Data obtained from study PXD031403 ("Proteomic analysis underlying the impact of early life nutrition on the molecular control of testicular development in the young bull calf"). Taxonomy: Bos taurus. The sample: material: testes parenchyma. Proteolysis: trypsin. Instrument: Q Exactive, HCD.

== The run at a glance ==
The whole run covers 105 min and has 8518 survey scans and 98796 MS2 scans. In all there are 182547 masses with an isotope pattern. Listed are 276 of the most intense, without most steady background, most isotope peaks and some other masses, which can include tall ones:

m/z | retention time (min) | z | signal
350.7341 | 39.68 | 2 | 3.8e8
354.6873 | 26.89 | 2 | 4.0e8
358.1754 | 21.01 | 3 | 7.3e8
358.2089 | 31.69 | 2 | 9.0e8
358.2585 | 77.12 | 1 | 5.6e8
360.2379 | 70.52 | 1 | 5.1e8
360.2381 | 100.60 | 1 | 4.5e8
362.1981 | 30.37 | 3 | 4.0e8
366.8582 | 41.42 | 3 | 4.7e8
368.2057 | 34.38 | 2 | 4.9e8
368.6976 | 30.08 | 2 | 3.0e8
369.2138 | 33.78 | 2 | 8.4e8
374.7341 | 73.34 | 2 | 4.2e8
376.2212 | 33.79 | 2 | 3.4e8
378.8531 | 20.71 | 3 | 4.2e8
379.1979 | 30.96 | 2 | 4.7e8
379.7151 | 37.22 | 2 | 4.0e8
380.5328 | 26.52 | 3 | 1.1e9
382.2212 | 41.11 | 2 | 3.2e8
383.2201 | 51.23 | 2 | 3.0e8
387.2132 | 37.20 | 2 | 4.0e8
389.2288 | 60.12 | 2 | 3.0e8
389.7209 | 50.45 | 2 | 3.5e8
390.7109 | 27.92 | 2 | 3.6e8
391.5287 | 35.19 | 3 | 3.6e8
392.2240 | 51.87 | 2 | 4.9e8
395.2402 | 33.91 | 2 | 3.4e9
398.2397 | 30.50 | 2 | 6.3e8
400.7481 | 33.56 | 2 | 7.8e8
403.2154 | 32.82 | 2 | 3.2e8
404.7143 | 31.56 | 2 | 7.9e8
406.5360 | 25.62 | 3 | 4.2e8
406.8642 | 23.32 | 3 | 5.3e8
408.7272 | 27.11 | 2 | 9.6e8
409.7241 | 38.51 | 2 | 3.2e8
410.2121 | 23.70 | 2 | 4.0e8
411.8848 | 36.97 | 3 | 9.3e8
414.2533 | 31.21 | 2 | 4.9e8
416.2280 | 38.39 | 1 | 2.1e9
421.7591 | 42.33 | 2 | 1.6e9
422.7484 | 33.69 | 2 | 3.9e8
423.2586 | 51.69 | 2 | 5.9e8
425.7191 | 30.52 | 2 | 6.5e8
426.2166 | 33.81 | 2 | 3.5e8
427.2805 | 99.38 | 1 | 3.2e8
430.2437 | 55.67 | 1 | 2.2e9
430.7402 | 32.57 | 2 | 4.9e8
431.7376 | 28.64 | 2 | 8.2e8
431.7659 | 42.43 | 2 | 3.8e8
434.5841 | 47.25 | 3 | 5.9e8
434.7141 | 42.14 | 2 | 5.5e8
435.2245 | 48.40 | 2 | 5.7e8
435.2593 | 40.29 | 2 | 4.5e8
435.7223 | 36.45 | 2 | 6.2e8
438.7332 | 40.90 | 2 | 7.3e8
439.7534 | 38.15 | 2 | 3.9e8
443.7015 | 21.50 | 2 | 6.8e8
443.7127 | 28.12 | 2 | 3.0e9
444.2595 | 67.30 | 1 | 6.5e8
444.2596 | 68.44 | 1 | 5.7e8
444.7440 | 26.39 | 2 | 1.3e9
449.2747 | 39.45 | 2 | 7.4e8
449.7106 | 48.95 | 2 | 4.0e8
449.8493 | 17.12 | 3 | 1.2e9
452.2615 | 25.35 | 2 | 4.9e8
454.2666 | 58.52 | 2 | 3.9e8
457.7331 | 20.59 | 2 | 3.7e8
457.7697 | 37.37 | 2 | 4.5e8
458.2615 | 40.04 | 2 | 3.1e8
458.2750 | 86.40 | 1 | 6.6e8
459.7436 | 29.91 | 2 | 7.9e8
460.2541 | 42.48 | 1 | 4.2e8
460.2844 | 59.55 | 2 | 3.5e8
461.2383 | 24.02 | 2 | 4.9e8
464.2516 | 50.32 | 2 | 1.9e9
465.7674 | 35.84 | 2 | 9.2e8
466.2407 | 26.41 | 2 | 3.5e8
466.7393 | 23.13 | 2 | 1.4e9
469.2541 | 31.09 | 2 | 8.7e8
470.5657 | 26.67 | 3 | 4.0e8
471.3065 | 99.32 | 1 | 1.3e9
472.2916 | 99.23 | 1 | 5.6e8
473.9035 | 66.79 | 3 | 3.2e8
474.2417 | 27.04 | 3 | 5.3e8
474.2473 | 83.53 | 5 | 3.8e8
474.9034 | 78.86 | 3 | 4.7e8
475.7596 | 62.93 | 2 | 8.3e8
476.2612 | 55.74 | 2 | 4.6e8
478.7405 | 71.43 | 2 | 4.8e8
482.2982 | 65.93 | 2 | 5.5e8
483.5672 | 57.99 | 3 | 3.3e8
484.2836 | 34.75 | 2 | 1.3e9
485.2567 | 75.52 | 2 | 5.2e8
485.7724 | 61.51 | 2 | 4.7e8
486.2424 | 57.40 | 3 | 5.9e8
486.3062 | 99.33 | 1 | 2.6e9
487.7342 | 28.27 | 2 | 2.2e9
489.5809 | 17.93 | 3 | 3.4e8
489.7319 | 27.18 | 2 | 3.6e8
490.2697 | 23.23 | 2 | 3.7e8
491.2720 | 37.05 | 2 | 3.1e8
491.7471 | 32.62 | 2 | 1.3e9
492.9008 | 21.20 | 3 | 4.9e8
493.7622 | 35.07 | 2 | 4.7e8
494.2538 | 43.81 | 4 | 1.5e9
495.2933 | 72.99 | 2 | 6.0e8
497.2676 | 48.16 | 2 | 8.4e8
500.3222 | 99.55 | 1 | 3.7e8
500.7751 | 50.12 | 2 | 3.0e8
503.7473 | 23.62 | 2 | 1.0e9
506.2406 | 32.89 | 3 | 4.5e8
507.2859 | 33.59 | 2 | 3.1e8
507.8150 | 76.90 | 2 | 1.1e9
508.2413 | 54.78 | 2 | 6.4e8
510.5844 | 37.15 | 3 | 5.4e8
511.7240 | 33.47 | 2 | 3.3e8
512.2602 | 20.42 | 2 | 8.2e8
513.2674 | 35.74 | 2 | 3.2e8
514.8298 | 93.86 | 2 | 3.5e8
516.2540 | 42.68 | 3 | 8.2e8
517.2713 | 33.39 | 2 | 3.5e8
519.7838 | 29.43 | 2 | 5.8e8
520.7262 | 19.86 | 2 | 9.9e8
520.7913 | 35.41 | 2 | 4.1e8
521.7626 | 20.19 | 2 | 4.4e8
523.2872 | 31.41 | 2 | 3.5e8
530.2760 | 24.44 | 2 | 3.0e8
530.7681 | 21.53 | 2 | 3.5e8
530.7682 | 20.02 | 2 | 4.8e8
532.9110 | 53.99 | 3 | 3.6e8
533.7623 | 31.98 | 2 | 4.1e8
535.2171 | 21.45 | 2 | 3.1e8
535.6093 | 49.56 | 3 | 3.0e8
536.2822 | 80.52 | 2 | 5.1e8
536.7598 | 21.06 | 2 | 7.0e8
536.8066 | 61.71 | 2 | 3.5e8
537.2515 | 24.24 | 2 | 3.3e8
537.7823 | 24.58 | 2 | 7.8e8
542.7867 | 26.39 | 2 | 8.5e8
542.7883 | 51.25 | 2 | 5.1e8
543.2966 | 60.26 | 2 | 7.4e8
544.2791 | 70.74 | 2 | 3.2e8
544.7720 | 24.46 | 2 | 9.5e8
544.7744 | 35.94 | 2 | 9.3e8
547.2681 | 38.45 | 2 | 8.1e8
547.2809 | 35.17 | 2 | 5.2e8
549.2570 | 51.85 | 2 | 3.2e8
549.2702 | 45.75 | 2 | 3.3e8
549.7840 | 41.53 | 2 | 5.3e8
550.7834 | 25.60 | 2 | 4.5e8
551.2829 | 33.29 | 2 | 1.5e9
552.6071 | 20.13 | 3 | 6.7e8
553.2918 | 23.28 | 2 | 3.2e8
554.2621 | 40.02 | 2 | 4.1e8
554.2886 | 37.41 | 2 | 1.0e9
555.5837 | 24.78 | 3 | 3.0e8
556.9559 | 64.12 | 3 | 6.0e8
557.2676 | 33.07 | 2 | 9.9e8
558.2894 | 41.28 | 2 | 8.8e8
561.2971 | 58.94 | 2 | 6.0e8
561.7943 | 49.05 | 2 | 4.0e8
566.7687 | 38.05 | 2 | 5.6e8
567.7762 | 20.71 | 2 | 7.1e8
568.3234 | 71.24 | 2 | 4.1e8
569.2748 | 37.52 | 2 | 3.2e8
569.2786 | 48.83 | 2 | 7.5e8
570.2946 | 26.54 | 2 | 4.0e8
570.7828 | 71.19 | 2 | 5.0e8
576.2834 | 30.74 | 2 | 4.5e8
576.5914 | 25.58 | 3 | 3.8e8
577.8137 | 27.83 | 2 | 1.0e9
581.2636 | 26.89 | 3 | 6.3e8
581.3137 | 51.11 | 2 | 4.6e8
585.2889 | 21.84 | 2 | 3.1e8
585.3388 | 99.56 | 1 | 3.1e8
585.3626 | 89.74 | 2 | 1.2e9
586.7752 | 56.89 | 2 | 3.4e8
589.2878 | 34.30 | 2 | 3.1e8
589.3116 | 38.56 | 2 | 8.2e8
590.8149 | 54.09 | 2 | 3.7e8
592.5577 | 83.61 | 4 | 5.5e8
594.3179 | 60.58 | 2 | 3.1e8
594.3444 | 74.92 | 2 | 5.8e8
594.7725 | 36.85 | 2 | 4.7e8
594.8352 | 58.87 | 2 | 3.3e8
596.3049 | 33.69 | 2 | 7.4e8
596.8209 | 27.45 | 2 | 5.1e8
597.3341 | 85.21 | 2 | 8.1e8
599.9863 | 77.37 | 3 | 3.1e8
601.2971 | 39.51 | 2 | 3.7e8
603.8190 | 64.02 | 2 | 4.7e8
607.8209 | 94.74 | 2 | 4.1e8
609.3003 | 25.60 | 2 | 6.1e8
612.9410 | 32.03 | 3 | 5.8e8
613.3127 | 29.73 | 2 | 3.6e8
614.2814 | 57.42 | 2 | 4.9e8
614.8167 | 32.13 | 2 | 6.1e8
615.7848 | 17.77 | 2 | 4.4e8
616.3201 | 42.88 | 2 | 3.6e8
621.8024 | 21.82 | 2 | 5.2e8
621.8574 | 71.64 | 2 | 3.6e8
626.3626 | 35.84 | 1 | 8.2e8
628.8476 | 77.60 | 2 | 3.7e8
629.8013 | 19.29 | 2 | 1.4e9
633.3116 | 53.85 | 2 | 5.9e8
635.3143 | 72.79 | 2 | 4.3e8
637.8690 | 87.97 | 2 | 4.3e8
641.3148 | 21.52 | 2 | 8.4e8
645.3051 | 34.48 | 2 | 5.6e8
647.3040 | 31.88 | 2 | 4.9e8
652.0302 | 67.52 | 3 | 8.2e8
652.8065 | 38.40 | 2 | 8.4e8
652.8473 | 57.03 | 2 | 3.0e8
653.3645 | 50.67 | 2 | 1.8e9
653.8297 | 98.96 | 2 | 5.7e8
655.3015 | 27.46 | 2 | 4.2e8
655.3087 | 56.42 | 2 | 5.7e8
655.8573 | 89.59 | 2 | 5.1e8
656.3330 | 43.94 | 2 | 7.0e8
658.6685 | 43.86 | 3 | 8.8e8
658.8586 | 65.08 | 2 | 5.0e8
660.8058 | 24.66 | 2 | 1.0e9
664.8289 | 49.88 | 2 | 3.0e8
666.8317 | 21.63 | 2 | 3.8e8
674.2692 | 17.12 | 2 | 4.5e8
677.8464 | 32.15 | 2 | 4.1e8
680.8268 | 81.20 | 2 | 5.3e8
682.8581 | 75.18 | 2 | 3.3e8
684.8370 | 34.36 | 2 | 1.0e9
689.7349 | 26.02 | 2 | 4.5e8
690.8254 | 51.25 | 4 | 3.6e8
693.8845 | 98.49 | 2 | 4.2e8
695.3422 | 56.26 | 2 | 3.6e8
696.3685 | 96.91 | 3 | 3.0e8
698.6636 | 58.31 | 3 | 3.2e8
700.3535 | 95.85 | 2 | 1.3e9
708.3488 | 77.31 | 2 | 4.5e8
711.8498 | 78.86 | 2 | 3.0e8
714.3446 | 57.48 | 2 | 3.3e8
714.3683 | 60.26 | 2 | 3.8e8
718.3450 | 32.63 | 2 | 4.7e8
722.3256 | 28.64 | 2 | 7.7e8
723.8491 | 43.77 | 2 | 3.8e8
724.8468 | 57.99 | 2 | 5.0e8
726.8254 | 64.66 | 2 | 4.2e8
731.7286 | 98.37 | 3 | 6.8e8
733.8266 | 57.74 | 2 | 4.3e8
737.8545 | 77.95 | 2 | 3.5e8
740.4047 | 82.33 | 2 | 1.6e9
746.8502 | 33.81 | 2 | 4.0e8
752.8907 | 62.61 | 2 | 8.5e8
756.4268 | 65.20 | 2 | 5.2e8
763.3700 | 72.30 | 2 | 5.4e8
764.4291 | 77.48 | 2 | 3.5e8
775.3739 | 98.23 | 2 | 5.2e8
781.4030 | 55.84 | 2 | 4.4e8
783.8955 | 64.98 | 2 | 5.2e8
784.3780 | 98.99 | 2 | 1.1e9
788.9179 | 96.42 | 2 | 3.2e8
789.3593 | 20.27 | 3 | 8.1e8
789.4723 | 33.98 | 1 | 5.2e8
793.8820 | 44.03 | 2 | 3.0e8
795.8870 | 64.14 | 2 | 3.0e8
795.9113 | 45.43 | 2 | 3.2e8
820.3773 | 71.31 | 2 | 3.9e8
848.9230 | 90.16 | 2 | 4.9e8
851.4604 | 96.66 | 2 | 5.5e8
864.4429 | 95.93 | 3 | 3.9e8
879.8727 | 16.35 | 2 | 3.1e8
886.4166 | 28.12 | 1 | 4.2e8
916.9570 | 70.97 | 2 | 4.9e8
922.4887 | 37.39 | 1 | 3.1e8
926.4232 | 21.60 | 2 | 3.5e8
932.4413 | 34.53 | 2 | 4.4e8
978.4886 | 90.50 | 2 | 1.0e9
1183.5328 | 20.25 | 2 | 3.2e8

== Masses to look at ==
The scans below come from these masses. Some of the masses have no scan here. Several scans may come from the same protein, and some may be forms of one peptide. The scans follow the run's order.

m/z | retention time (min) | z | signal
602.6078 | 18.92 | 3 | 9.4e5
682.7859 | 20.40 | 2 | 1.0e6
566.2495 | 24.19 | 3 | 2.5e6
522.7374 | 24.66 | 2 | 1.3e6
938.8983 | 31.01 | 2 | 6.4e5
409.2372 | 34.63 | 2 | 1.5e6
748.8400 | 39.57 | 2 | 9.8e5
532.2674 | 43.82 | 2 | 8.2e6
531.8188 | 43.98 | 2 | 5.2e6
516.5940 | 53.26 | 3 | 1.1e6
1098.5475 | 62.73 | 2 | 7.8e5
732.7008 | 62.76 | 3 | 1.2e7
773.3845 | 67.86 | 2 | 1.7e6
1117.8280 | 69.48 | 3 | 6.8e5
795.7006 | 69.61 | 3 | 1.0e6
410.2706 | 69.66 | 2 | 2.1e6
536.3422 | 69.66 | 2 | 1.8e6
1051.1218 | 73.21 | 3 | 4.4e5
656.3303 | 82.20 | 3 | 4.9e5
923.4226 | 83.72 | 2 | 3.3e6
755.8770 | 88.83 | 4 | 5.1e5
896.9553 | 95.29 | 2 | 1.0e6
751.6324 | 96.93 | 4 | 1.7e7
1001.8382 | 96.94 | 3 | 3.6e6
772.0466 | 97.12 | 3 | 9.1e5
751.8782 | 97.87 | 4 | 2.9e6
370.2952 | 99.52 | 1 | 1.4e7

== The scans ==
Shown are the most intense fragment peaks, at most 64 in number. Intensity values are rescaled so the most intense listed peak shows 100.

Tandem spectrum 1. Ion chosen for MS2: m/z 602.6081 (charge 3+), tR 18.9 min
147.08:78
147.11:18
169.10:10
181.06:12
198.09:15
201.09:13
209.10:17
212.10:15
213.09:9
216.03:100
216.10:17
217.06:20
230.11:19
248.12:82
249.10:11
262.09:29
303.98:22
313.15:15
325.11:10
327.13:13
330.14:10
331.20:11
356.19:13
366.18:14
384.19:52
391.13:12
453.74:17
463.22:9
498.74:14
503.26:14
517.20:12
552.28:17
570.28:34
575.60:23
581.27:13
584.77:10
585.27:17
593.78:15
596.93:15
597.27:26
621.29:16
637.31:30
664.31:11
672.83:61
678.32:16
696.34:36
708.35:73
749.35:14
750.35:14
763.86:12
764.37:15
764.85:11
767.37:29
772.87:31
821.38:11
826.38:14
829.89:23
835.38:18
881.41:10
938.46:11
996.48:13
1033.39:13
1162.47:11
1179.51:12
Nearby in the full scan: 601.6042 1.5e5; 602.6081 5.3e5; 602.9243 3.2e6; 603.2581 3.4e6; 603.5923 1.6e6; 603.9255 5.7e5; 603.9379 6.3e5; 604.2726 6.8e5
Call: M(+15.99)NEAAEEDRQLNNQK
How sure: near certain, 99%
Source protein: Interacts with SUPT6H, CTD assembly factor 1 (IWS1, A0ABI0NVB2)
Fragment ions: {"147.11": "y1", "503.26": "y4", "637.31": "y10^2", "672.83": "y11^2", "708.35": "y12^2", "772.87": "y13^2", "829.89": "y14^2", "262.09": "b2", "391.13": "b3", "664.31": "y11-NH3^2", "763.86": "y13-H2O^2", "821.38": "y14-NH3^2", "198.09": "b2-CH4SO", "327.13": "b3-CH4SO", "581.27": "precursor-CH4SO^3", "596.93": "precursor-NH3^3", "356.19": "internal-QLN", "597.27": "precursor-NH3^3 M+1", "764.37": "y13-H2O^2 M+1"}

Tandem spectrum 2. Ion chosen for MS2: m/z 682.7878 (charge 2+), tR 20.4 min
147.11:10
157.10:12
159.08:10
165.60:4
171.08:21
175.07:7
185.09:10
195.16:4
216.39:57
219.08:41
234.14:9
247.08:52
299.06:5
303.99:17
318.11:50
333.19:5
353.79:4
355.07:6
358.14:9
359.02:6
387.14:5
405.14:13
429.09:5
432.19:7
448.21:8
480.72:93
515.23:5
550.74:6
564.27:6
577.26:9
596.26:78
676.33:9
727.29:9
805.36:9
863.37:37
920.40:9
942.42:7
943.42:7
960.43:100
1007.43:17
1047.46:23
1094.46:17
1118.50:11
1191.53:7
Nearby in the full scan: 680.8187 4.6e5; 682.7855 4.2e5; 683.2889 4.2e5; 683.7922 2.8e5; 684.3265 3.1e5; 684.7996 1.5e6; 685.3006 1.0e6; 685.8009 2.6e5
Call: DMASPPSDSNESK
How sure: near certain, 99%
Source protein: SEC23-interacting protein (SEC23IP, A0AAA9TNE8)
Fragment ions: {"147.11": "y1", "234.14": "y2", "564.27": "y5", "863.37": "y8", "432.19": "y8^2", "960.43": "y9", "480.72": "y9^2", "1047.46": "y10", "1118.50": "y11", "247.08": "b2", "318.11": "b3", "405.14": "b4", "942.42": "y9-H2O", "515.23": "y10-H2O^2", "550.74": "y11-H2O^2", "219.08": "a2", "157.10": "internal-SP-CO", "159.08": "internal-AS", "185.09": "internal-SP"}

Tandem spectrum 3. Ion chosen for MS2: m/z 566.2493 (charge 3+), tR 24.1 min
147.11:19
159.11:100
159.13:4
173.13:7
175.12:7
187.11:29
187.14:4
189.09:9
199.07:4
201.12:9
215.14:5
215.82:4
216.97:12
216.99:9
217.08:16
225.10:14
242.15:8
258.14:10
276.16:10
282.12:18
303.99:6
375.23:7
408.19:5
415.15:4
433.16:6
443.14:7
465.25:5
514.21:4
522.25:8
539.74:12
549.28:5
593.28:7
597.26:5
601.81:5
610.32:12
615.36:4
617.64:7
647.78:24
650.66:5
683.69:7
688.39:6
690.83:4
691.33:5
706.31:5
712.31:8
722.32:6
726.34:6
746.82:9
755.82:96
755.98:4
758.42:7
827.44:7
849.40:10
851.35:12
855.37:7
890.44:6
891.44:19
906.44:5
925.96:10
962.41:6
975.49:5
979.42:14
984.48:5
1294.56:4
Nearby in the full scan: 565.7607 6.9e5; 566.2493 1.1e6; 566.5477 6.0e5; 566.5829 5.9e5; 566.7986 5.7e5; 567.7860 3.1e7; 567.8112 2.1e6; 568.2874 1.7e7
Call: no reliable match

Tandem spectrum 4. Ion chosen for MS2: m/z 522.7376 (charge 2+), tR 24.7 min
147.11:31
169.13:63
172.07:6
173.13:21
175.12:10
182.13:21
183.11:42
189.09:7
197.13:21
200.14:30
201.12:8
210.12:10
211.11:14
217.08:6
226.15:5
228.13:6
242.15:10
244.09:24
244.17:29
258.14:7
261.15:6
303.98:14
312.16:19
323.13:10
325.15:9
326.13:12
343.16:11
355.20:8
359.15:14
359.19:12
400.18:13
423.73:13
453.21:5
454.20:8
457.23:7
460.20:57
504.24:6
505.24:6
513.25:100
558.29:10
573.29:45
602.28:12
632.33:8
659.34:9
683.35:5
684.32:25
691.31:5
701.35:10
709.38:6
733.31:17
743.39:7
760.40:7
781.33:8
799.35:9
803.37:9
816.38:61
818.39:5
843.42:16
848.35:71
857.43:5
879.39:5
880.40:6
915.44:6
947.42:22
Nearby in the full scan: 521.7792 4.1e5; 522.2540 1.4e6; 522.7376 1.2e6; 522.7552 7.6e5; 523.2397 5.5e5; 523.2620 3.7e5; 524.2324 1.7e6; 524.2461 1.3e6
Call: PVDMGGDEPK
How sure: near certain, 99%
Source protein: Nuclear autoantigenic sperm protein (NASP, Q2T9P4)
Fragment ions: {"147.11": "y1", "244.17": "y2", "602.28": "y6", "733.31": "y7", "848.35": "y8", "947.42": "y9", "197.13": "b2", "312.16": "b3", "226.15": "y2-H2O", "355.20": "y3-H2O", "169.13": "a2"}

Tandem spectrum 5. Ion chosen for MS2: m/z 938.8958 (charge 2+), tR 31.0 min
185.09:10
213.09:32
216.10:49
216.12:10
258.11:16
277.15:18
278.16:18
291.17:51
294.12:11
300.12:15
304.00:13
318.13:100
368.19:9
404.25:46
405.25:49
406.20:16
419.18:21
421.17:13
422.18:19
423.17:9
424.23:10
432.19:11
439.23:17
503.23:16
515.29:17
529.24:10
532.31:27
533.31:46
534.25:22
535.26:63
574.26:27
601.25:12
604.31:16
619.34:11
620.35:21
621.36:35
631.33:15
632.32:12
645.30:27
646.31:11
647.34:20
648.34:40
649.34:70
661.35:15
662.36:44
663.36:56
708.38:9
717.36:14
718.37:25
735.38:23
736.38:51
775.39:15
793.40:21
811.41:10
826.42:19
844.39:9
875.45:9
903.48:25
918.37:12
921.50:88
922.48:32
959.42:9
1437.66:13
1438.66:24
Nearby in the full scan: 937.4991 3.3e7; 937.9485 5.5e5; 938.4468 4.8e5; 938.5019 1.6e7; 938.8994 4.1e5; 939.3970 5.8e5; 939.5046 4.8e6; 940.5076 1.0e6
Call: AAAM(+15.99)AAAAAQDPADSETPDS
How sure: very likely, 90%
Source protein: Large ribosomal subunit protein mL64 (GADD45GIP1, A1A4P4)
Fragment ions: {"318.13": "y3", "419.18": "y4", "918.37": "y9", "432.19": "b5", "503.23": "b6", "574.26": "b7", "645.30": "b8", "844.39": "b10", "959.42": "b11", "300.12": "y3-H2O", "368.19": "b5-CH4SO", "439.23": "b6-CH4SO"}

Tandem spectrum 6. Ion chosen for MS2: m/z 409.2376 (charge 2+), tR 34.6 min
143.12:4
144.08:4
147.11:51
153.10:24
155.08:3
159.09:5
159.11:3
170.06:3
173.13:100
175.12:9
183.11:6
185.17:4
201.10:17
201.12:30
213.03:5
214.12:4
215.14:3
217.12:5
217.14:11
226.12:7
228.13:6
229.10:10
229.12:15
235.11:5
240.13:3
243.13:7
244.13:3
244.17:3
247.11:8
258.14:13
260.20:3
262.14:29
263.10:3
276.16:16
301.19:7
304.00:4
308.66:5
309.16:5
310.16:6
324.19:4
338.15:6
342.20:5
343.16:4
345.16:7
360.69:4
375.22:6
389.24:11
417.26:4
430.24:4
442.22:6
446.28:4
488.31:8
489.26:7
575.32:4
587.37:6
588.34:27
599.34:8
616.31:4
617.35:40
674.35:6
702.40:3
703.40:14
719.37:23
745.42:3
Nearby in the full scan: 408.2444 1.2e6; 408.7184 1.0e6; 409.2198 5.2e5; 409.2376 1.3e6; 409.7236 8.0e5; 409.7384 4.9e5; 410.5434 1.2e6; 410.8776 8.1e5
Call: SIEVIEK
How sure: near certain, 98%
Source protein: Nuclear autoantigenic sperm protein (NASP, Q2T9P4)
Fragment ions: {"147.11": "y1", "276.16": "y2", "389.24": "y3", "488.31": "y4", "617.35": "y5", "201.12": "b2", "258.14": "y2-H2O", "599.34": "y5-H2O", "183.11": "b2-H2O", "173.13": "a2", "215.14": "internal-IE-CO", "243.13": "internal-IE", "324.19": "internal-IEV-H2O", "342.20": "internal-IEV"}

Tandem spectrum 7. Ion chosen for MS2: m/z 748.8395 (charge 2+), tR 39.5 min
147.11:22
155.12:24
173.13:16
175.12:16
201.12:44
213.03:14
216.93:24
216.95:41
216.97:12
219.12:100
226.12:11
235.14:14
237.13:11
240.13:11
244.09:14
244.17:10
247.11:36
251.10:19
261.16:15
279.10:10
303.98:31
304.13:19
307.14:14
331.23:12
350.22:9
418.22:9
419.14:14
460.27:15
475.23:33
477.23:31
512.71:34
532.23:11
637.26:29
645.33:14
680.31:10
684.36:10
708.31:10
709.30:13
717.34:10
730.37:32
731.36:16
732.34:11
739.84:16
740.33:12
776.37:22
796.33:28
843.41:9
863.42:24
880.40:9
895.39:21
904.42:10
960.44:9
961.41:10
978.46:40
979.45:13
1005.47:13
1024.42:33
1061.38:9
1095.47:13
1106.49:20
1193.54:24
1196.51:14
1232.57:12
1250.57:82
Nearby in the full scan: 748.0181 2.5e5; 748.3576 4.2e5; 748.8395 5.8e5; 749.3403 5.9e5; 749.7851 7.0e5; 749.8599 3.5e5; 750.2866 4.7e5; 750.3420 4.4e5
Call: M(+15.99)VGSQDILC(+57.02)SENK
How sure: near certain, 99%
Source protein: Sushi domain-containing protein (G3N0S9)
Fragment ions: {"147.11": "y1", "261.16": "y2", "477.23": "y4", "637.26": "y5", "863.42": "y7", "978.46": "y8", "1106.49": "y9", "1193.54": "y10", "1250.57": "y11", "247.11": "b2", "304.13": "b3", "732.34": "y6-H2O", "960.44": "y8-H2O", "961.41": "y8-NH3", "1232.57": "y11-H2O", "240.13": "b3-CH4SO", "219.12": "a2", "739.84": "precursor-H2O^2", "740.33": "precursor-NH3^2"}

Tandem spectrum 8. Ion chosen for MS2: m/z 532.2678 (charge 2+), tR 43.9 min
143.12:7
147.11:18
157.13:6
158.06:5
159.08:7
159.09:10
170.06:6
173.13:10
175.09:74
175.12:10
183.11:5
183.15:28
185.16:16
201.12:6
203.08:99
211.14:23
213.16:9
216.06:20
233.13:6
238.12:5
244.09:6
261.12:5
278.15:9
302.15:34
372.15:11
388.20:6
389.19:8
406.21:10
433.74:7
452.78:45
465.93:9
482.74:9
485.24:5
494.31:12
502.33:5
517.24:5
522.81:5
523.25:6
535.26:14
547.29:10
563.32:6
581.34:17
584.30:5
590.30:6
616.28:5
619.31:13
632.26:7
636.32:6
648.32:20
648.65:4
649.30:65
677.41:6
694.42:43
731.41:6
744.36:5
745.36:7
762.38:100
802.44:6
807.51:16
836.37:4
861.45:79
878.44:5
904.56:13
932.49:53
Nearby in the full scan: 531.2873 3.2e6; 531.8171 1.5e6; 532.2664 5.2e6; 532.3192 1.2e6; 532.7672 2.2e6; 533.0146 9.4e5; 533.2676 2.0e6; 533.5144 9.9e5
Call: MAVLNEQMK
How sure: near certain, 99%
Source protein: Nuclear autoantigenic sperm protein (NASP, Q2T9P4)
Fragment ions: {"147.11": "y1", "278.15": "y2", "406.21": "y3", "535.26": "y4", "649.30": "y5", "762.38": "y6", "861.45": "y7", "932.49": "y8", "203.08": "b2", "302.15": "b3", "261.12": "y2-NH3", "388.20": "y3-H2O", "389.19": "y3-NH3", "517.24": "y4-H2O", "632.26": "y5-NH3", "744.36": "y6-H2O", "745.36": "y6-NH3", "175.09": "a2", "185.16": "internal-VL-CO", "213.16": "internal-VL", "244.09": "internal-NE", "372.15": "internal-NEQ", "485.24": "internal-LNEQ"}

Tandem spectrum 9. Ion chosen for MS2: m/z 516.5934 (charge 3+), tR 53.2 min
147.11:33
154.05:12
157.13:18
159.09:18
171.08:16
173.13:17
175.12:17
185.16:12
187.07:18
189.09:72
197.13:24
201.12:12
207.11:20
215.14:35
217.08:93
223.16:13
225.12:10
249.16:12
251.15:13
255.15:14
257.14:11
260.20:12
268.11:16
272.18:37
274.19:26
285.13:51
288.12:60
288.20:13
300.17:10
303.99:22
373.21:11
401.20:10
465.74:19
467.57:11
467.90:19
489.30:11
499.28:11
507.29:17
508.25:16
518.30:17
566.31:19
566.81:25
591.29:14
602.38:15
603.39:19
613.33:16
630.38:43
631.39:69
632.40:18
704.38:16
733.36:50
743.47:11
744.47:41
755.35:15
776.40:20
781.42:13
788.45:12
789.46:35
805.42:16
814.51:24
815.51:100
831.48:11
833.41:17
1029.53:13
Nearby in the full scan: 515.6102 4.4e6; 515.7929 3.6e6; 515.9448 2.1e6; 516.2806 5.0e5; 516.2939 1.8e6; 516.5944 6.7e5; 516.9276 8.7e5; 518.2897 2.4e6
Call: FHSFPGVYHELSK
How sure: very likely, 90%
Source protein: Lysophospholipase-like protein 1 (LYPLAL1, F6RC73)
Fragment ions: {"147.11": "y1", "613.33": "y5", "776.40": "y6", "1029.53": "y9", "467.57": "y12^3", "285.13": "b2", "257.14": "a2"}
Probable co-eluting peptide: SEAIIEQLK [z=2] - b2 217.08, y2 260.20, b3 288.12, b4 401.20, y5 630.38, y6 743.47

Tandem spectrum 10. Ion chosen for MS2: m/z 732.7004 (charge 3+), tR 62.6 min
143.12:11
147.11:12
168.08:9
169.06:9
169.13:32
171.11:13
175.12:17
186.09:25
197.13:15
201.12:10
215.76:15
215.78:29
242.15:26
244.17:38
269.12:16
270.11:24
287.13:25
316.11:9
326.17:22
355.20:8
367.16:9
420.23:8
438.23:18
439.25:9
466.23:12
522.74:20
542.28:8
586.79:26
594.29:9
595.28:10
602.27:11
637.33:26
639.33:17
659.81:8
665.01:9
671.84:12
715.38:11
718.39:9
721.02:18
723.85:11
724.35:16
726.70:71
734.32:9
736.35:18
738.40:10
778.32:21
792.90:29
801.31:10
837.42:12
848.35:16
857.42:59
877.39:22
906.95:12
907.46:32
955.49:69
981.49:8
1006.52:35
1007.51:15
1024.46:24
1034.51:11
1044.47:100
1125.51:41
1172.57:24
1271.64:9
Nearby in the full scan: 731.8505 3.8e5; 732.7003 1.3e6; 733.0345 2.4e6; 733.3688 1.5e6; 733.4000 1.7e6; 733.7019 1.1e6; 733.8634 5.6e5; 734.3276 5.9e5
Compared with scan 4, this peptide measures about 1151.62 Da heavier. Shared peaks include scan 4's y1, y2, y6 and y8.
Call: QGTPVEIEAVKPVDMGGDEPK
How sure: near certain, 99%
Source protein: Nuclear autoantigenic sperm protein (NASP, Q2T9P4)
Fragment ions: {"147.11": "y1", "244.17": "y2", "602.27": "y6", "367.16": "y7^2", "848.35": "y8", "1044.47": "y10", "522.74": "y10^2", "1172.57": "y11", "586.79": "y11^2", "1271.64": "y12", "671.84": "y13^2", "736.35": "y14^2", "792.90": "y15^2", "857.42": "y16^2", "906.95": "y17^2", "955.49": "y18^2", "637.33": "y18^3", "1034.51": "y20^2", "186.09": "b2", "287.13": "b3", "355.20": "y3-H2O", "168.08": "b2-H2O", "169.06": "b2-NH3", "269.12": "b3-H2O", "270.11": "b3-NH3", "466.23": "b5-NH3", "594.29": "b6-H2O", "595.28": "b6-NH3", "907.46": "b9-H2O", "1006.52": "b10-H2O", "1007.51": "b10-NH3", "726.70": "precursor-H2O^3", "169.13": "internal-PV-CO", "197.13": "internal-PV", "326.17": "internal-PVE", "639.33": "internal-PVEIEA"}
Probable co-eluting peptide: GLAVTFVSDENDAK [z=2] - b2 171.11, b3 242.15, y7 778.32, y8 877.39, y9 1024.46, y10 1125.51

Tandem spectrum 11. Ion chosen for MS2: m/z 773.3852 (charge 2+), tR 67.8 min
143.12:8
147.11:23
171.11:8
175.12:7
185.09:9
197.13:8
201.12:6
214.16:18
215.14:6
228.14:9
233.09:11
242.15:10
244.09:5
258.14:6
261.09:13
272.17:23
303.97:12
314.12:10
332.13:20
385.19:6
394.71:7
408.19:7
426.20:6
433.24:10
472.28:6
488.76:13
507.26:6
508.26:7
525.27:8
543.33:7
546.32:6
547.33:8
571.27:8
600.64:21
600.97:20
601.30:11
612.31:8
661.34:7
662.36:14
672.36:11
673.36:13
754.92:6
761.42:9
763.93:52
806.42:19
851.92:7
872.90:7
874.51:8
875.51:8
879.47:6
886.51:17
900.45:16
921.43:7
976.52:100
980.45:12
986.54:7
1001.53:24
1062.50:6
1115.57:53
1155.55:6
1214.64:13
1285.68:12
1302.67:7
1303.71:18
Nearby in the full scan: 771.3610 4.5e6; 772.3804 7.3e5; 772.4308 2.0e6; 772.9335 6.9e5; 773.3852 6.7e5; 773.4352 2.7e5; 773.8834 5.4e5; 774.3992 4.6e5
Call: EMAVNDLTEASIPR
How sure: near certain, 99%
Source protein: Motile sperm domain containing 2 (MOSPD2, A0AAA9T770)
Fragment ions: {"175.12": "y1", "272.17": "y2", "472.28": "y4", "543.33": "y5", "672.36": "y6", "886.51": "y8", "1001.53": "y9", "1115.57": "y10", "1214.64": "y11", "1285.68": "y12", "261.09": "b2", "332.13": "b3", "314.12": "b3-H2O", "233.09": "a2"}

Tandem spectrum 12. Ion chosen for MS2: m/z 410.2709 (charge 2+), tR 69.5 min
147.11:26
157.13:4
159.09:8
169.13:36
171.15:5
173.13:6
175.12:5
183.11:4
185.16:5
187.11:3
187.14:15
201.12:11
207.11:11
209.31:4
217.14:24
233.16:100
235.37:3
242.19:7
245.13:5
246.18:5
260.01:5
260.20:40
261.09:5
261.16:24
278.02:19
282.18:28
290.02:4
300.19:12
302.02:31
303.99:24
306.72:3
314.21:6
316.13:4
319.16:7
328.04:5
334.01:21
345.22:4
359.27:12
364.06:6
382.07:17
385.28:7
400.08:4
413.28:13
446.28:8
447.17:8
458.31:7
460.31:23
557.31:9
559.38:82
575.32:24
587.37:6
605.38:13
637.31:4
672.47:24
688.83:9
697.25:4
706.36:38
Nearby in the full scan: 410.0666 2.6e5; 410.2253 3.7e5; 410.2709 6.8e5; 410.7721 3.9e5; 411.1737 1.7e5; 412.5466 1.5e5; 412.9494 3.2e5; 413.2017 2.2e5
Call: FLVTVIK
How sure: very likely, 95%
Source protein: Exportin-1 (XPO1, E1BE98)
Fragment ions: {"147.11": "y1", "260.20": "y2", "359.27": "y3", "460.31": "y4", "559.38": "y5", "672.47": "y6", "261.16": "b2", "242.19": "y2-H2O", "233.16": "a2", "282.18": "internal-VTV-H2O", "300.19": "internal-VTV", "314.21": "internal-LVT", "413.28": "internal-LVTV"}

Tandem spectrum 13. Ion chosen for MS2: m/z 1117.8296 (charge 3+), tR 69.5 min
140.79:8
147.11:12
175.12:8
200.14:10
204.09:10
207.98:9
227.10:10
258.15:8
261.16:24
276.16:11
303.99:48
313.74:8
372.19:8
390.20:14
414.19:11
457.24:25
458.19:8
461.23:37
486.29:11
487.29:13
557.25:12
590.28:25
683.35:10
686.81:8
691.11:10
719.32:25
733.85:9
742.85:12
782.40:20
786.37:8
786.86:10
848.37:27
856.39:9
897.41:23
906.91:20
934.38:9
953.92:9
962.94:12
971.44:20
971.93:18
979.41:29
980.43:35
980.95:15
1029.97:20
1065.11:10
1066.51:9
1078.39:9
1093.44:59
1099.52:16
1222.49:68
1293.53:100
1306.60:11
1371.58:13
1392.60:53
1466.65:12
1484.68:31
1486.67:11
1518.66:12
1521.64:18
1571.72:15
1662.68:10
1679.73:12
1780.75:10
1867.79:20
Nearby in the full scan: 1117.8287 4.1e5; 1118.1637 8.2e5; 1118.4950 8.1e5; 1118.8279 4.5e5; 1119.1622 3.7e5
Call: AKQEPEVN(+0.98)GGSGDTISTGTEVAENMEEEAENK
How sure: very likely, 85%
Source protein: Nuclear autoantigenic sperm protein (NASP, Q2T9P4)
Fragment ions: {"147.11": "y1", "261.16": "y2", "390.20": "y3", "461.23": "y4", "590.28": "y5", "719.32": "y6", "848.37": "y7", "979.41": "y8", "1093.44": "y9", "1222.49": "y10", "1293.53": "y11", "1392.60": "y12", "1521.64": "y13", "1679.73": "y15", "1780.75": "y16", "1867.79": "y17", "934.38": "y17^2", "200.14": "b2", "457.24": "b4", "782.40": "b7", "1371.58": "b14", "1484.68": "b15", "742.85": "b15^2", "1571.72": "b16", "786.37": "b16^2", "980.43": "b20^2", "1029.97": "b21^2", "372.19": "y3-H2O", "1662.68": "y15-NH3", "733.85": "b15-H2O^2", "856.39": "b18-H2O^2", "906.91": "b19-H2O^2", "971.44": "b20-H2O^2", "971.93": "b20-NH3^2", "227.10": "internal-EP"}

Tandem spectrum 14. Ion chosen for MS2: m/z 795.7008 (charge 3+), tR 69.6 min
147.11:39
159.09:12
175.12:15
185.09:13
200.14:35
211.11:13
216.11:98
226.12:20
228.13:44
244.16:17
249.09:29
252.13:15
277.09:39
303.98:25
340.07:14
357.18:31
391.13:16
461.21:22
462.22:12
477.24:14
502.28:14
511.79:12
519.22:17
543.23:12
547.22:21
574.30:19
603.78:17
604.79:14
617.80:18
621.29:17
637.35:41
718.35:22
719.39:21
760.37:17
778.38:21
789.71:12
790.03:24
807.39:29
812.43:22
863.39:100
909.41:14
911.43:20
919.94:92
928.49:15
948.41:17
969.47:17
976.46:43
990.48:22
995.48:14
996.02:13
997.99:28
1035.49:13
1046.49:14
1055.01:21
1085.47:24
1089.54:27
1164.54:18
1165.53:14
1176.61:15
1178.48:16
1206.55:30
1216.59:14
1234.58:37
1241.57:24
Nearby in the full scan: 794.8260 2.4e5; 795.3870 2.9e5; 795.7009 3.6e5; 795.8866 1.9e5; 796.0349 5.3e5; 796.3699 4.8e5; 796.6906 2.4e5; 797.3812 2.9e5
Call: M(+15.99)ENGVLGNALEGVHVEEEEGEK
How sure: very likely, 90%
Source protein: Nuclear autoantigenic sperm protein (NASP, Q2T9P4)
Fragment ions: {"147.11": "y1", "462.22": "y4", "948.41": "y8", "1085.47": "y9", "543.23": "y9^2", "1241.57": "y11", "621.29": "y11^2", "863.39": "y16^2", "919.94": "y17^2", "969.47": "y18^2", "997.99": "y19^2", "1055.01": "y20^2", "277.09": "b2", "391.13": "b3", "547.22": "b5", "911.43": "y17-NH3^2", "760.37": "b15-NH3^2", "1046.49": "b20-H2O^2", "249.09": "a2", "519.22": "a5", "789.71": "precursor-H2O^3", "790.03": "precursor-NH3^3"}

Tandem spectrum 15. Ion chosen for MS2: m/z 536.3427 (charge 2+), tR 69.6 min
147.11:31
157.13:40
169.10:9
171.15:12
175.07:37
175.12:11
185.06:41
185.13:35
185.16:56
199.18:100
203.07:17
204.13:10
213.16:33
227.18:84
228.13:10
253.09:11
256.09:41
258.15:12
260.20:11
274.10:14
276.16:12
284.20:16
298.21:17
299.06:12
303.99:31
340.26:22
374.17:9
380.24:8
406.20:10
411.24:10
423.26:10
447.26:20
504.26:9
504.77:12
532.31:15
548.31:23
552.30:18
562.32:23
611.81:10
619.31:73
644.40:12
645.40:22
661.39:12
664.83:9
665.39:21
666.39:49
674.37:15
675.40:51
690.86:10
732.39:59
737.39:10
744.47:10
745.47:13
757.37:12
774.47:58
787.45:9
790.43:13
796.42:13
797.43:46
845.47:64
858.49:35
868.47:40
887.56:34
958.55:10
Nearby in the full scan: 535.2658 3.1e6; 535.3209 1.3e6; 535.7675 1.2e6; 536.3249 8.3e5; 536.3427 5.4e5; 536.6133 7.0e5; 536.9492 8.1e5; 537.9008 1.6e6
Call: ALIVLTNVTK
How sure: near certain, 99%
Source protein: Motile sperm domain containing 2 (MOSPD2, A0AAA9T770)
Fragment ions: {"147.11": "y1", "562.32": "y5", "675.40": "y6", "774.47": "y7", "887.56": "y8", "185.13": "b2", "298.21": "b3", "157.13": "a2"}
Probable co-eluting peptide: DSAMLEYLK [z=2] - b2 203.07, y2 260.20, b3 274.10, y3 423.26, y4 552.30, y5 665.39, y6 796.42

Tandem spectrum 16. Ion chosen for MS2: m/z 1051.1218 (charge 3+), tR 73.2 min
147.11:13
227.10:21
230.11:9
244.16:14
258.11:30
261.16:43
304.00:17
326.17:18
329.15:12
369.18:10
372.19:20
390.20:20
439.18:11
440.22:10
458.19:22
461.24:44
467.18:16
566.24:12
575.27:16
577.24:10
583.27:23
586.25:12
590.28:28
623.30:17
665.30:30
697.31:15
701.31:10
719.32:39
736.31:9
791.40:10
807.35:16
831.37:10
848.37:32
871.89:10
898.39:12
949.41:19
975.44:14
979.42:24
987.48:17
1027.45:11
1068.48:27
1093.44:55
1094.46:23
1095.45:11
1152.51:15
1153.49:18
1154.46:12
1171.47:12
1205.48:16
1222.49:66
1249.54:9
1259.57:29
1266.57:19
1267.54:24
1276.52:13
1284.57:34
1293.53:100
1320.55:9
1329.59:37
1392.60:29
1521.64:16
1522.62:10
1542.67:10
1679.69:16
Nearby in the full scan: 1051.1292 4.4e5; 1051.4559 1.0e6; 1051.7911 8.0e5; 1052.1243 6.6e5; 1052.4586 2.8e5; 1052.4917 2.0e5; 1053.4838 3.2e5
Against scan 13, this peptide measures about 200.12 Da lighter. Shared peaks include that scan's y7, y8, y9, y10, y11, y12, y13 and y15. Shifted by that mass: that scan's b14 to 1171.47 (b12 here), b15 to 1284.57 (b13 here).
Call: QEPEVNGGSGDTISTGTEVAENMEEEAENK
How sure: near certain, 99%
Source protein: Nuclear autoantigenic sperm protein (NASP, Q2T9P4)
Fragment ions: {"147.11": "y1", "261.16": "y2", "390.20": "y3", "461.24": "y4", "590.28": "y5", "719.32": "y6", "848.37": "y7", "979.42": "y8", "1093.44": "y9", "1222.49": "y10", "1293.53": "y11", "1392.60": "y12", "1521.64": "y13", "1679.69": "y15", "258.11": "b2", "583.27": "b5", "697.31": "b6", "898.39": "b9", "1171.47": "b12", "1284.57": "b13", "372.19": "y3-H2O", "701.31": "y6-H2O", "1205.48": "y10-NH3", "1276.52": "y11-NH3", "467.18": "b4-NH3", "566.24": "b5-NH3", "1153.49": "b12-H2O", "1154.46": "b12-NH3", "1266.57": "b13-H2O", "1267.54": "b13-NH3", "230.11": "a2", "227.10": "internal-EP", "326.17": "internal-PEV"}

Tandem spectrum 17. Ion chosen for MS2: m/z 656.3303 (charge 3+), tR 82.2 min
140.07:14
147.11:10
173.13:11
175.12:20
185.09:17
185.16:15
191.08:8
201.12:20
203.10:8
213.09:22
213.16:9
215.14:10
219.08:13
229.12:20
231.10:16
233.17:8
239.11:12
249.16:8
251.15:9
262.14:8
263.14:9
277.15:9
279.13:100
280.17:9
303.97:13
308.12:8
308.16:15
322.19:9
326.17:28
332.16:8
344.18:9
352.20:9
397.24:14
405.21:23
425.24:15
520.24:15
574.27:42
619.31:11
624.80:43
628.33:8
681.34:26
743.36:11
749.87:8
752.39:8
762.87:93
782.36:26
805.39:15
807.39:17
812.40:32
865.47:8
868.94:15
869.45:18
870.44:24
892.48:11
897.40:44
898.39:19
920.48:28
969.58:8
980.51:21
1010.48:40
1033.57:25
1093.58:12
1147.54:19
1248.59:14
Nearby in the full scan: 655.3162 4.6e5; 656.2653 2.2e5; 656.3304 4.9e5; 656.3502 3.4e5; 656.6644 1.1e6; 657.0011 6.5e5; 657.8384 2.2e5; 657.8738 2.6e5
Call: ETLVYLTHLDYVDTER
How sure: near certain, 99%
Source protein: Exportin-1 (XPO1, E1BE98)
Fragment ions: {"175.12": "y1", "405.21": "y3", "520.24": "y4", "619.31": "y5", "782.36": "y6", "897.40": "y7", "1010.48": "y8", "1147.54": "y9", "574.27": "y9^2", "1248.59": "y10", "624.80": "y10^2", "681.34": "y11^2", "762.87": "y12^2", "812.40": "y13^2", "868.94": "y14^2", "231.10": "b2", "344.18": "b3", "213.09": "b2-H2O", "326.17": "b3-H2O", "425.24": "b4-H2O", "203.10": "a2", "185.16": "internal-LV-CO", "201.12": "internal-LD-CO", "213.16": "internal-LV", "215.14": "internal-TL", "229.12": "internal-LD", "239.11": "internal-TH", "249.16": "internal-YL-CO", "251.15": "internal-HL", "263.14": "internal-VY", "277.15": "internal-YL", "352.20": "internal-LTH", "869.45": "y14^2 M+1"}
Probable co-eluting peptide: M(+15.99)ALDIEIATYR [z=2] - b2 219.08, b3 332.16, y6 752.39, y7 865.47, y8 980.51

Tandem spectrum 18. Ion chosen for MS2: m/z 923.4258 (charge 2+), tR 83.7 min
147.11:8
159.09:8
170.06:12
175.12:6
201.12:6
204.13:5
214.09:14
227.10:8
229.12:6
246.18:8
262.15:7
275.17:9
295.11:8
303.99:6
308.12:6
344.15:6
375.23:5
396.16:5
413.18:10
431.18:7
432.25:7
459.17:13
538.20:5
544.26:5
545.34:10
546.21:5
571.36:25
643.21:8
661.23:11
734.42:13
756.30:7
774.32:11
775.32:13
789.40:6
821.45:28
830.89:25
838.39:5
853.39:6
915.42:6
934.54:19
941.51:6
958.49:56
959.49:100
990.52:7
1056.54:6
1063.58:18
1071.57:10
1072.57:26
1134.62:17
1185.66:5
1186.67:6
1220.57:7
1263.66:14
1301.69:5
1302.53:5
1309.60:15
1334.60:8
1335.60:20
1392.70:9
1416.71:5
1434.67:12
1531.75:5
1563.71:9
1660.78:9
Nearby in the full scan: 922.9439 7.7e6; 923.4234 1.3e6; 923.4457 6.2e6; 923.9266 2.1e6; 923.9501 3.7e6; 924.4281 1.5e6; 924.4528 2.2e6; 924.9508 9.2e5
Call: WPEVDDDSIEDLGEVK
How sure: very likely, 90%
Source protein: Density-regulated protein (DENR, Q2HJ47)
Fragment ions: {"147.11": "y1", "246.18": "y2", "432.25": "y4", "545.34": "y5", "789.40": "y7", "1334.60": "y12", "413.18": "b3", "544.26": "y10-NH3^2", "159.09": "imm(W)"}

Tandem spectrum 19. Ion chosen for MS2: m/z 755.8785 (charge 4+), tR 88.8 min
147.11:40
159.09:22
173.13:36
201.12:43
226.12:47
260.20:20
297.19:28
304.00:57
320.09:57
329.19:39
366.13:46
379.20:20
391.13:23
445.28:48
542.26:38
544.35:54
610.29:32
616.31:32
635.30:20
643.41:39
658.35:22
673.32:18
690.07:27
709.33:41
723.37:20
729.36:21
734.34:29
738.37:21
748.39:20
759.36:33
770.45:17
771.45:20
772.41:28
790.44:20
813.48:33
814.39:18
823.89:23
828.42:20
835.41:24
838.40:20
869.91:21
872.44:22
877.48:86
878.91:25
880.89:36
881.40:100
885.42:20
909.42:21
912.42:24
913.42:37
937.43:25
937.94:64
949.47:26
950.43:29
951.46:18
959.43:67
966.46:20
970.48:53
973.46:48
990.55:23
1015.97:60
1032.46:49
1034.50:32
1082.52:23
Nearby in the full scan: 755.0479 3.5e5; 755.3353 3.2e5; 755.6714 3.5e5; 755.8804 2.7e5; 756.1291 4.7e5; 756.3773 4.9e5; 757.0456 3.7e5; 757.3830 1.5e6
Call: IQHSITAQDHQPTPDSC(+57.02)IISM(+15.99)VVGQLK with an M+1 precursor
How sure: likely, 65%
Close rivals: IQHSITAQDHQ(+0.98)PTPDSC(+57.02)IISM(+15.99)VVGQLK (long shot, 10%); IQHSITAQ(+0.98)DHQPTPDSC(+57.02)IISM(+15.99)VVGQLK (long shot, 10%)
Source protein: Nuclear transport factor 2 (NUTF2, Q32KP9), if the peptide is right
Fragment ions for the leading candidate: {"147.11": "y1", "260.20": "y2", "445.28": "y4", "544.35": "y5", "643.41": "y6", "790.44": "y7", "877.48": "y8", "990.55": "y9", "814.39": "y22^3", "379.20": "b3", "729.36": "b13^2", "835.41": "b15^2", "878.91": "b16^2", "813.48": "y8-CH4SO", "872.44": "y16-NH3^2", "869.91": "b16-H2O^2", "950.43": "b17-NH3^2"}

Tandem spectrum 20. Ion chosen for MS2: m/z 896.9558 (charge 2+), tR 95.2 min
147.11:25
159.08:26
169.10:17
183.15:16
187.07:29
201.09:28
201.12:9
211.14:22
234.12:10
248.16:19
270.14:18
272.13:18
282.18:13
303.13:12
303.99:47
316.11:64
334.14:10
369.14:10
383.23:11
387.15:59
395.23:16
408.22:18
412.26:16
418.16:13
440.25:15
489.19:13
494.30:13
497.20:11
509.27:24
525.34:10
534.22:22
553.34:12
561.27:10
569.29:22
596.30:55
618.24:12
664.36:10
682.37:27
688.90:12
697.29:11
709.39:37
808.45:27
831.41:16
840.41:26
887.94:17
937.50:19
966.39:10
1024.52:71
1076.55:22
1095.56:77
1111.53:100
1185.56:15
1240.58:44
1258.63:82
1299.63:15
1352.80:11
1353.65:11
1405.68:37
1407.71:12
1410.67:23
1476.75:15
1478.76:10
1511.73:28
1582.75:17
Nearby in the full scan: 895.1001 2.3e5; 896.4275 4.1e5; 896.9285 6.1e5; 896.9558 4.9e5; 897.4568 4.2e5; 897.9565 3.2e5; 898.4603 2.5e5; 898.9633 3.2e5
Call: LPATGLEPEEFDVFTK
How sure: near certain, 99%
Source protein: AP2-associated protein kinase 1 (BMP2K, A0A3Q1M6N5)
Fragment ions: {"147.11": "y1", "248.16": "y2", "395.23": "y3", "494.30": "y4", "1111.53": "y9", "1240.58": "y10", "1353.65": "y11", "1410.67": "y12", "1511.73": "y13", "1582.75": "y14", "840.41": "y15^2", "211.14": "b2", "282.18": "b3", "383.23": "b4", "440.25": "b5", "553.34": "b6", "682.37": "b7", "1299.63": "b12", "831.41": "y15-H2O^2", "664.36": "b7-H2O", "183.15": "a2", "412.26": "a5", "887.94": "precursor-H2O^2", "270.14": "internal-PAT", "569.29": "internal-PATGLE", "618.24": "internal-PEEFD"}
Probable co-eluting peptide: DAEAFYASEVLSTNFK [z=2] - b2 187.07, b3 316.11, b4 387.15, y3 408.22, y4 509.27, b5 534.22, y5 596.30, y6 709.39, y7 808.45, y8 937.50, y9 1024.52, y10 1095.56, y11 1258.63

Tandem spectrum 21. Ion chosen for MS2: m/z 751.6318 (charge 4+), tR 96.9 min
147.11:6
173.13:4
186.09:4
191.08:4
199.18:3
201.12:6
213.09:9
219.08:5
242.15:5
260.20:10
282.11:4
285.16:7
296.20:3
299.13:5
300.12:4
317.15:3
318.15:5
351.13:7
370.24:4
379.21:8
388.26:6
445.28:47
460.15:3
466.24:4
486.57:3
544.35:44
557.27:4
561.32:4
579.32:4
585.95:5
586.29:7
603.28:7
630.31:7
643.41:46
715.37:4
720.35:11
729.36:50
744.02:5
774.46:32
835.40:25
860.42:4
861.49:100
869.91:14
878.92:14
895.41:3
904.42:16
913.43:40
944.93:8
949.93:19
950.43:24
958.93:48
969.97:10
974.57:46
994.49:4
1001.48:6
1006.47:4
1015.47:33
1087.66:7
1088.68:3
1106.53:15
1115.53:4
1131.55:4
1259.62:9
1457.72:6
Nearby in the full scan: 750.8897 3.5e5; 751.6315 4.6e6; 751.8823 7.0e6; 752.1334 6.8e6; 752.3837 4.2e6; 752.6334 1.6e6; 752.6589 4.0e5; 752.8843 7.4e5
Call: IQHSITAQDHQPTPDSC(+57.02)IISMVVGQLK
How sure: near certain, 99%
Source protein: Nuclear transport factor 2 (NUTF2, Q32KP9)
Fragment ions: {"147.11": "y1", "260.20": "y2", "388.26": "y3", "445.28": "y4", "544.35": "y5", "643.41": "y6", "774.46": "y7", "861.49": "y8", "974.57": "y9", "1087.66": "y10", "242.15": "b2", "379.21": "b3", "466.24": "b4", "579.32": "b5", "994.49": "b9", "1131.55": "b10", "1259.62": "b11", "630.31": "b11^2", "1457.72": "b13", "729.36": "b13^2", "486.57": "b13^3", "835.40": "b15^2", "557.27": "b15^3", "878.92": "b16^2", "586.29": "b16^3", "958.93": "b17^2", "1015.47": "b18^2", "1115.53": "b20^2", "744.02": "b20^3", "370.24": "y3-H2O", "561.32": "b5-H2O", "720.35": "b13-H2O^2", "869.91": "b16-H2O^2", "949.93": "b17-H2O^2", "950.43": "b17-NH3^2", "1006.47": "b18-H2O^2", "1106.53": "b20-H2O^2", "173.13": "internal-SI-CO", "186.09": "internal-GQ", "191.08": "internal-SM-CO", "201.12": "internal-SI", "213.09": "internal-PD", "219.08": "internal-SM", "285.16": "internal-VGQ", "318.15": "internal-SMV", "460.15": "internal-PDSC(+57.02)"}

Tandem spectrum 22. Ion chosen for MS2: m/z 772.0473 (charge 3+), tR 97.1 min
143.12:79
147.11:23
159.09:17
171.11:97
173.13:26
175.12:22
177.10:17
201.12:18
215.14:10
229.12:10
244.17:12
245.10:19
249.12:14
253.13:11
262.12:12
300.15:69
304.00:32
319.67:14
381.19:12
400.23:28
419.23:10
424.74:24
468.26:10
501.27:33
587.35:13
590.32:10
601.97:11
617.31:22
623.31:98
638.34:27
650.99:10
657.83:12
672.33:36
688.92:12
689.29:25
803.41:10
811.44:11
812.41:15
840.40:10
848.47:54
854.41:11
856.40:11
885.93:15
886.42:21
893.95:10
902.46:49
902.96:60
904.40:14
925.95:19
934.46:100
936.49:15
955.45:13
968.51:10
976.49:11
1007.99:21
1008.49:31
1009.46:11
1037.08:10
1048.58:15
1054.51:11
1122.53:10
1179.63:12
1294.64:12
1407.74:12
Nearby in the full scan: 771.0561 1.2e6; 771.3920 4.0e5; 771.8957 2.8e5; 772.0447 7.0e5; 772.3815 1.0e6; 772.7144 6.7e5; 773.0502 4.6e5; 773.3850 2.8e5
Call: GLEFPM(+15.99)TDLDMLSPIHTPQR
How sure: near certain, 99%
Source protein: Target of myb1 (TOM1, Q5BIP4)
Fragment ions: {"175.12": "y1", "400.23": "y3", "501.27": "y4", "638.34": "y5", "319.67": "y5^2", "848.47": "y7", "424.74": "y7^2", "468.26": "y8^2", "1048.58": "y9", "1179.63": "y10", "590.32": "y10^2", "1407.74": "y12", "812.41": "y14^2", "885.93": "y15^2", "934.46": "y16^2", "1007.99": "y17^2", "672.33": "y17^3", "171.11": "b2", "300.15": "b3", "803.41": "y14-H2O^2", "902.46": "y16-CH4SO^2", "925.95": "y16-NH3^2", "143.12": "a2", "173.13": "internal-LS-CO", "201.12": "internal-LS", "229.12": "internal-DL", "245.10": "internal-PM(+15.99)", "689.29": "internal-PM(+15.99)TDLD", "1008.49": "y17^2 M+1"}

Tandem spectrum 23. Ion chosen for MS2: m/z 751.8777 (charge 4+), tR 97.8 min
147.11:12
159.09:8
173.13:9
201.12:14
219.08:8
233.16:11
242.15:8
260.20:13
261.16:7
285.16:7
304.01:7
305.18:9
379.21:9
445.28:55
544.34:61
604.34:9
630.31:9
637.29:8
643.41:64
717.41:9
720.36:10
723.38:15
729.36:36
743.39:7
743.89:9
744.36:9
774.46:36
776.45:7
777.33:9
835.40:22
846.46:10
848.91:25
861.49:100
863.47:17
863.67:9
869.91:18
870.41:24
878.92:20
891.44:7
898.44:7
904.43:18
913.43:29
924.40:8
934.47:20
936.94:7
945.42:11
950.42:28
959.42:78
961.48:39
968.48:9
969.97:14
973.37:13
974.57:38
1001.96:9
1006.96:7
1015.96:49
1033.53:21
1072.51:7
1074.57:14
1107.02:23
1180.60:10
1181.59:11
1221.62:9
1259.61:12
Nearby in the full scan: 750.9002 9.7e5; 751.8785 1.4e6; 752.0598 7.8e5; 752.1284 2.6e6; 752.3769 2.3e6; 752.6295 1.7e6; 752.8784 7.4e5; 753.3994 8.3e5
Call: not identified

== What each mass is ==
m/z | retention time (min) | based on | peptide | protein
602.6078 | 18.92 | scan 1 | M(+15.99)NEAAEEDRQLNNQK | IWS1
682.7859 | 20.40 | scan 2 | DMASPPSDSNESK | SEC23IP
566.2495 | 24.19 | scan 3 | not assigned | -
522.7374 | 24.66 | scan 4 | PVDMGGDEPK | NASP
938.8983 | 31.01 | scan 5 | AAAM(+15.99)AAAAAQDPADSETPDS | GADD45GIP1
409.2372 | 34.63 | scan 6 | SIEVIEK | NASP
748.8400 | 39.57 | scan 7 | M(+15.99)VGSQDILC(+57.02)SENK | Sushi domain-containing protein (G3N0S9)
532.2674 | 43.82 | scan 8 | MAVLNEQMK | NASP
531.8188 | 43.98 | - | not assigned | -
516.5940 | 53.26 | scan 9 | FHSFPGVYHELSK | LYPLAL1
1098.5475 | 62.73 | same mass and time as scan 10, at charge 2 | QGTPVEIEAVKPVDMGGDEPK | NASP
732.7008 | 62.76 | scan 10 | QGTPVEIEAVKPVDMGGDEPK | NASP
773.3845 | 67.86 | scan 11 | EMAVNDLTEASIPR | MOSPD2
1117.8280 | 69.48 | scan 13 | AKQEPEVN(+0.98)GGSGDTISTGTEVAENMEEEAENK | NASP
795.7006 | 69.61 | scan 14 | M(+15.99)ENGVLGNALEGVHVEEEEGEK | NASP
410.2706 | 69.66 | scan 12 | FLVTVIK | XPO1
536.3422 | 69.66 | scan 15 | ALIVLTNVTK | MOSPD2
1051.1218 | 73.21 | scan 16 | QEPEVNGGSGDTISTGTEVAENMEEEAENK | NASP
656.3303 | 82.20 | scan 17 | ETLVYLTHLDYVDTER | XPO1
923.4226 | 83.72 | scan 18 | WPEVDDDSIEDLGEVK | DENR
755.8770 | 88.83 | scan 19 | IQHSITAQDHQPTPDSC(+57.02)IISM(+15.99)VVGQLK with an M+1 precursor (uncertain) | NUTF2, if the peptide is right
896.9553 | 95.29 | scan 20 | LPATGLEPEEFDVFTK | BMP2K
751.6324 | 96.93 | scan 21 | IQHSITAQDHQPTPDSC(+57.02)IISMVVGQLK | NUTF2
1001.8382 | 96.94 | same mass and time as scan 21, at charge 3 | IQHSITAQDHQPTPDSC(+57.02)IISMVVGQLK | NUTF2
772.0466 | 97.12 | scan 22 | GLEFPM(+15.99)TDLDMLSPIHTPQR | TOM1
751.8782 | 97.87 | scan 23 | not assigned | -
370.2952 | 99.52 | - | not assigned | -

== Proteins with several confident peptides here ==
- Scans 4, 6, 8, 10, 13, 14 and 16: 7 peptides of Nuclear autoantigenic sperm protein (NASP, Q2T9P4). These scans cover residues 102-123, 286-306, 599-605, 607-615 and 724-755 of its 777 residues.
- Scans 11 and 15: 2 peptides of Motile sperm domain containing 2 (MOSPD2, A0AAA9T770). These scans cover residues 80-93 and 354-363 of its 585 residues.
- Scans 12 and 17: 2 peptides of Exportin-1 (XPO1, E1BE98). These scans cover residues 459-474 and 516-522 of its 1071 residues.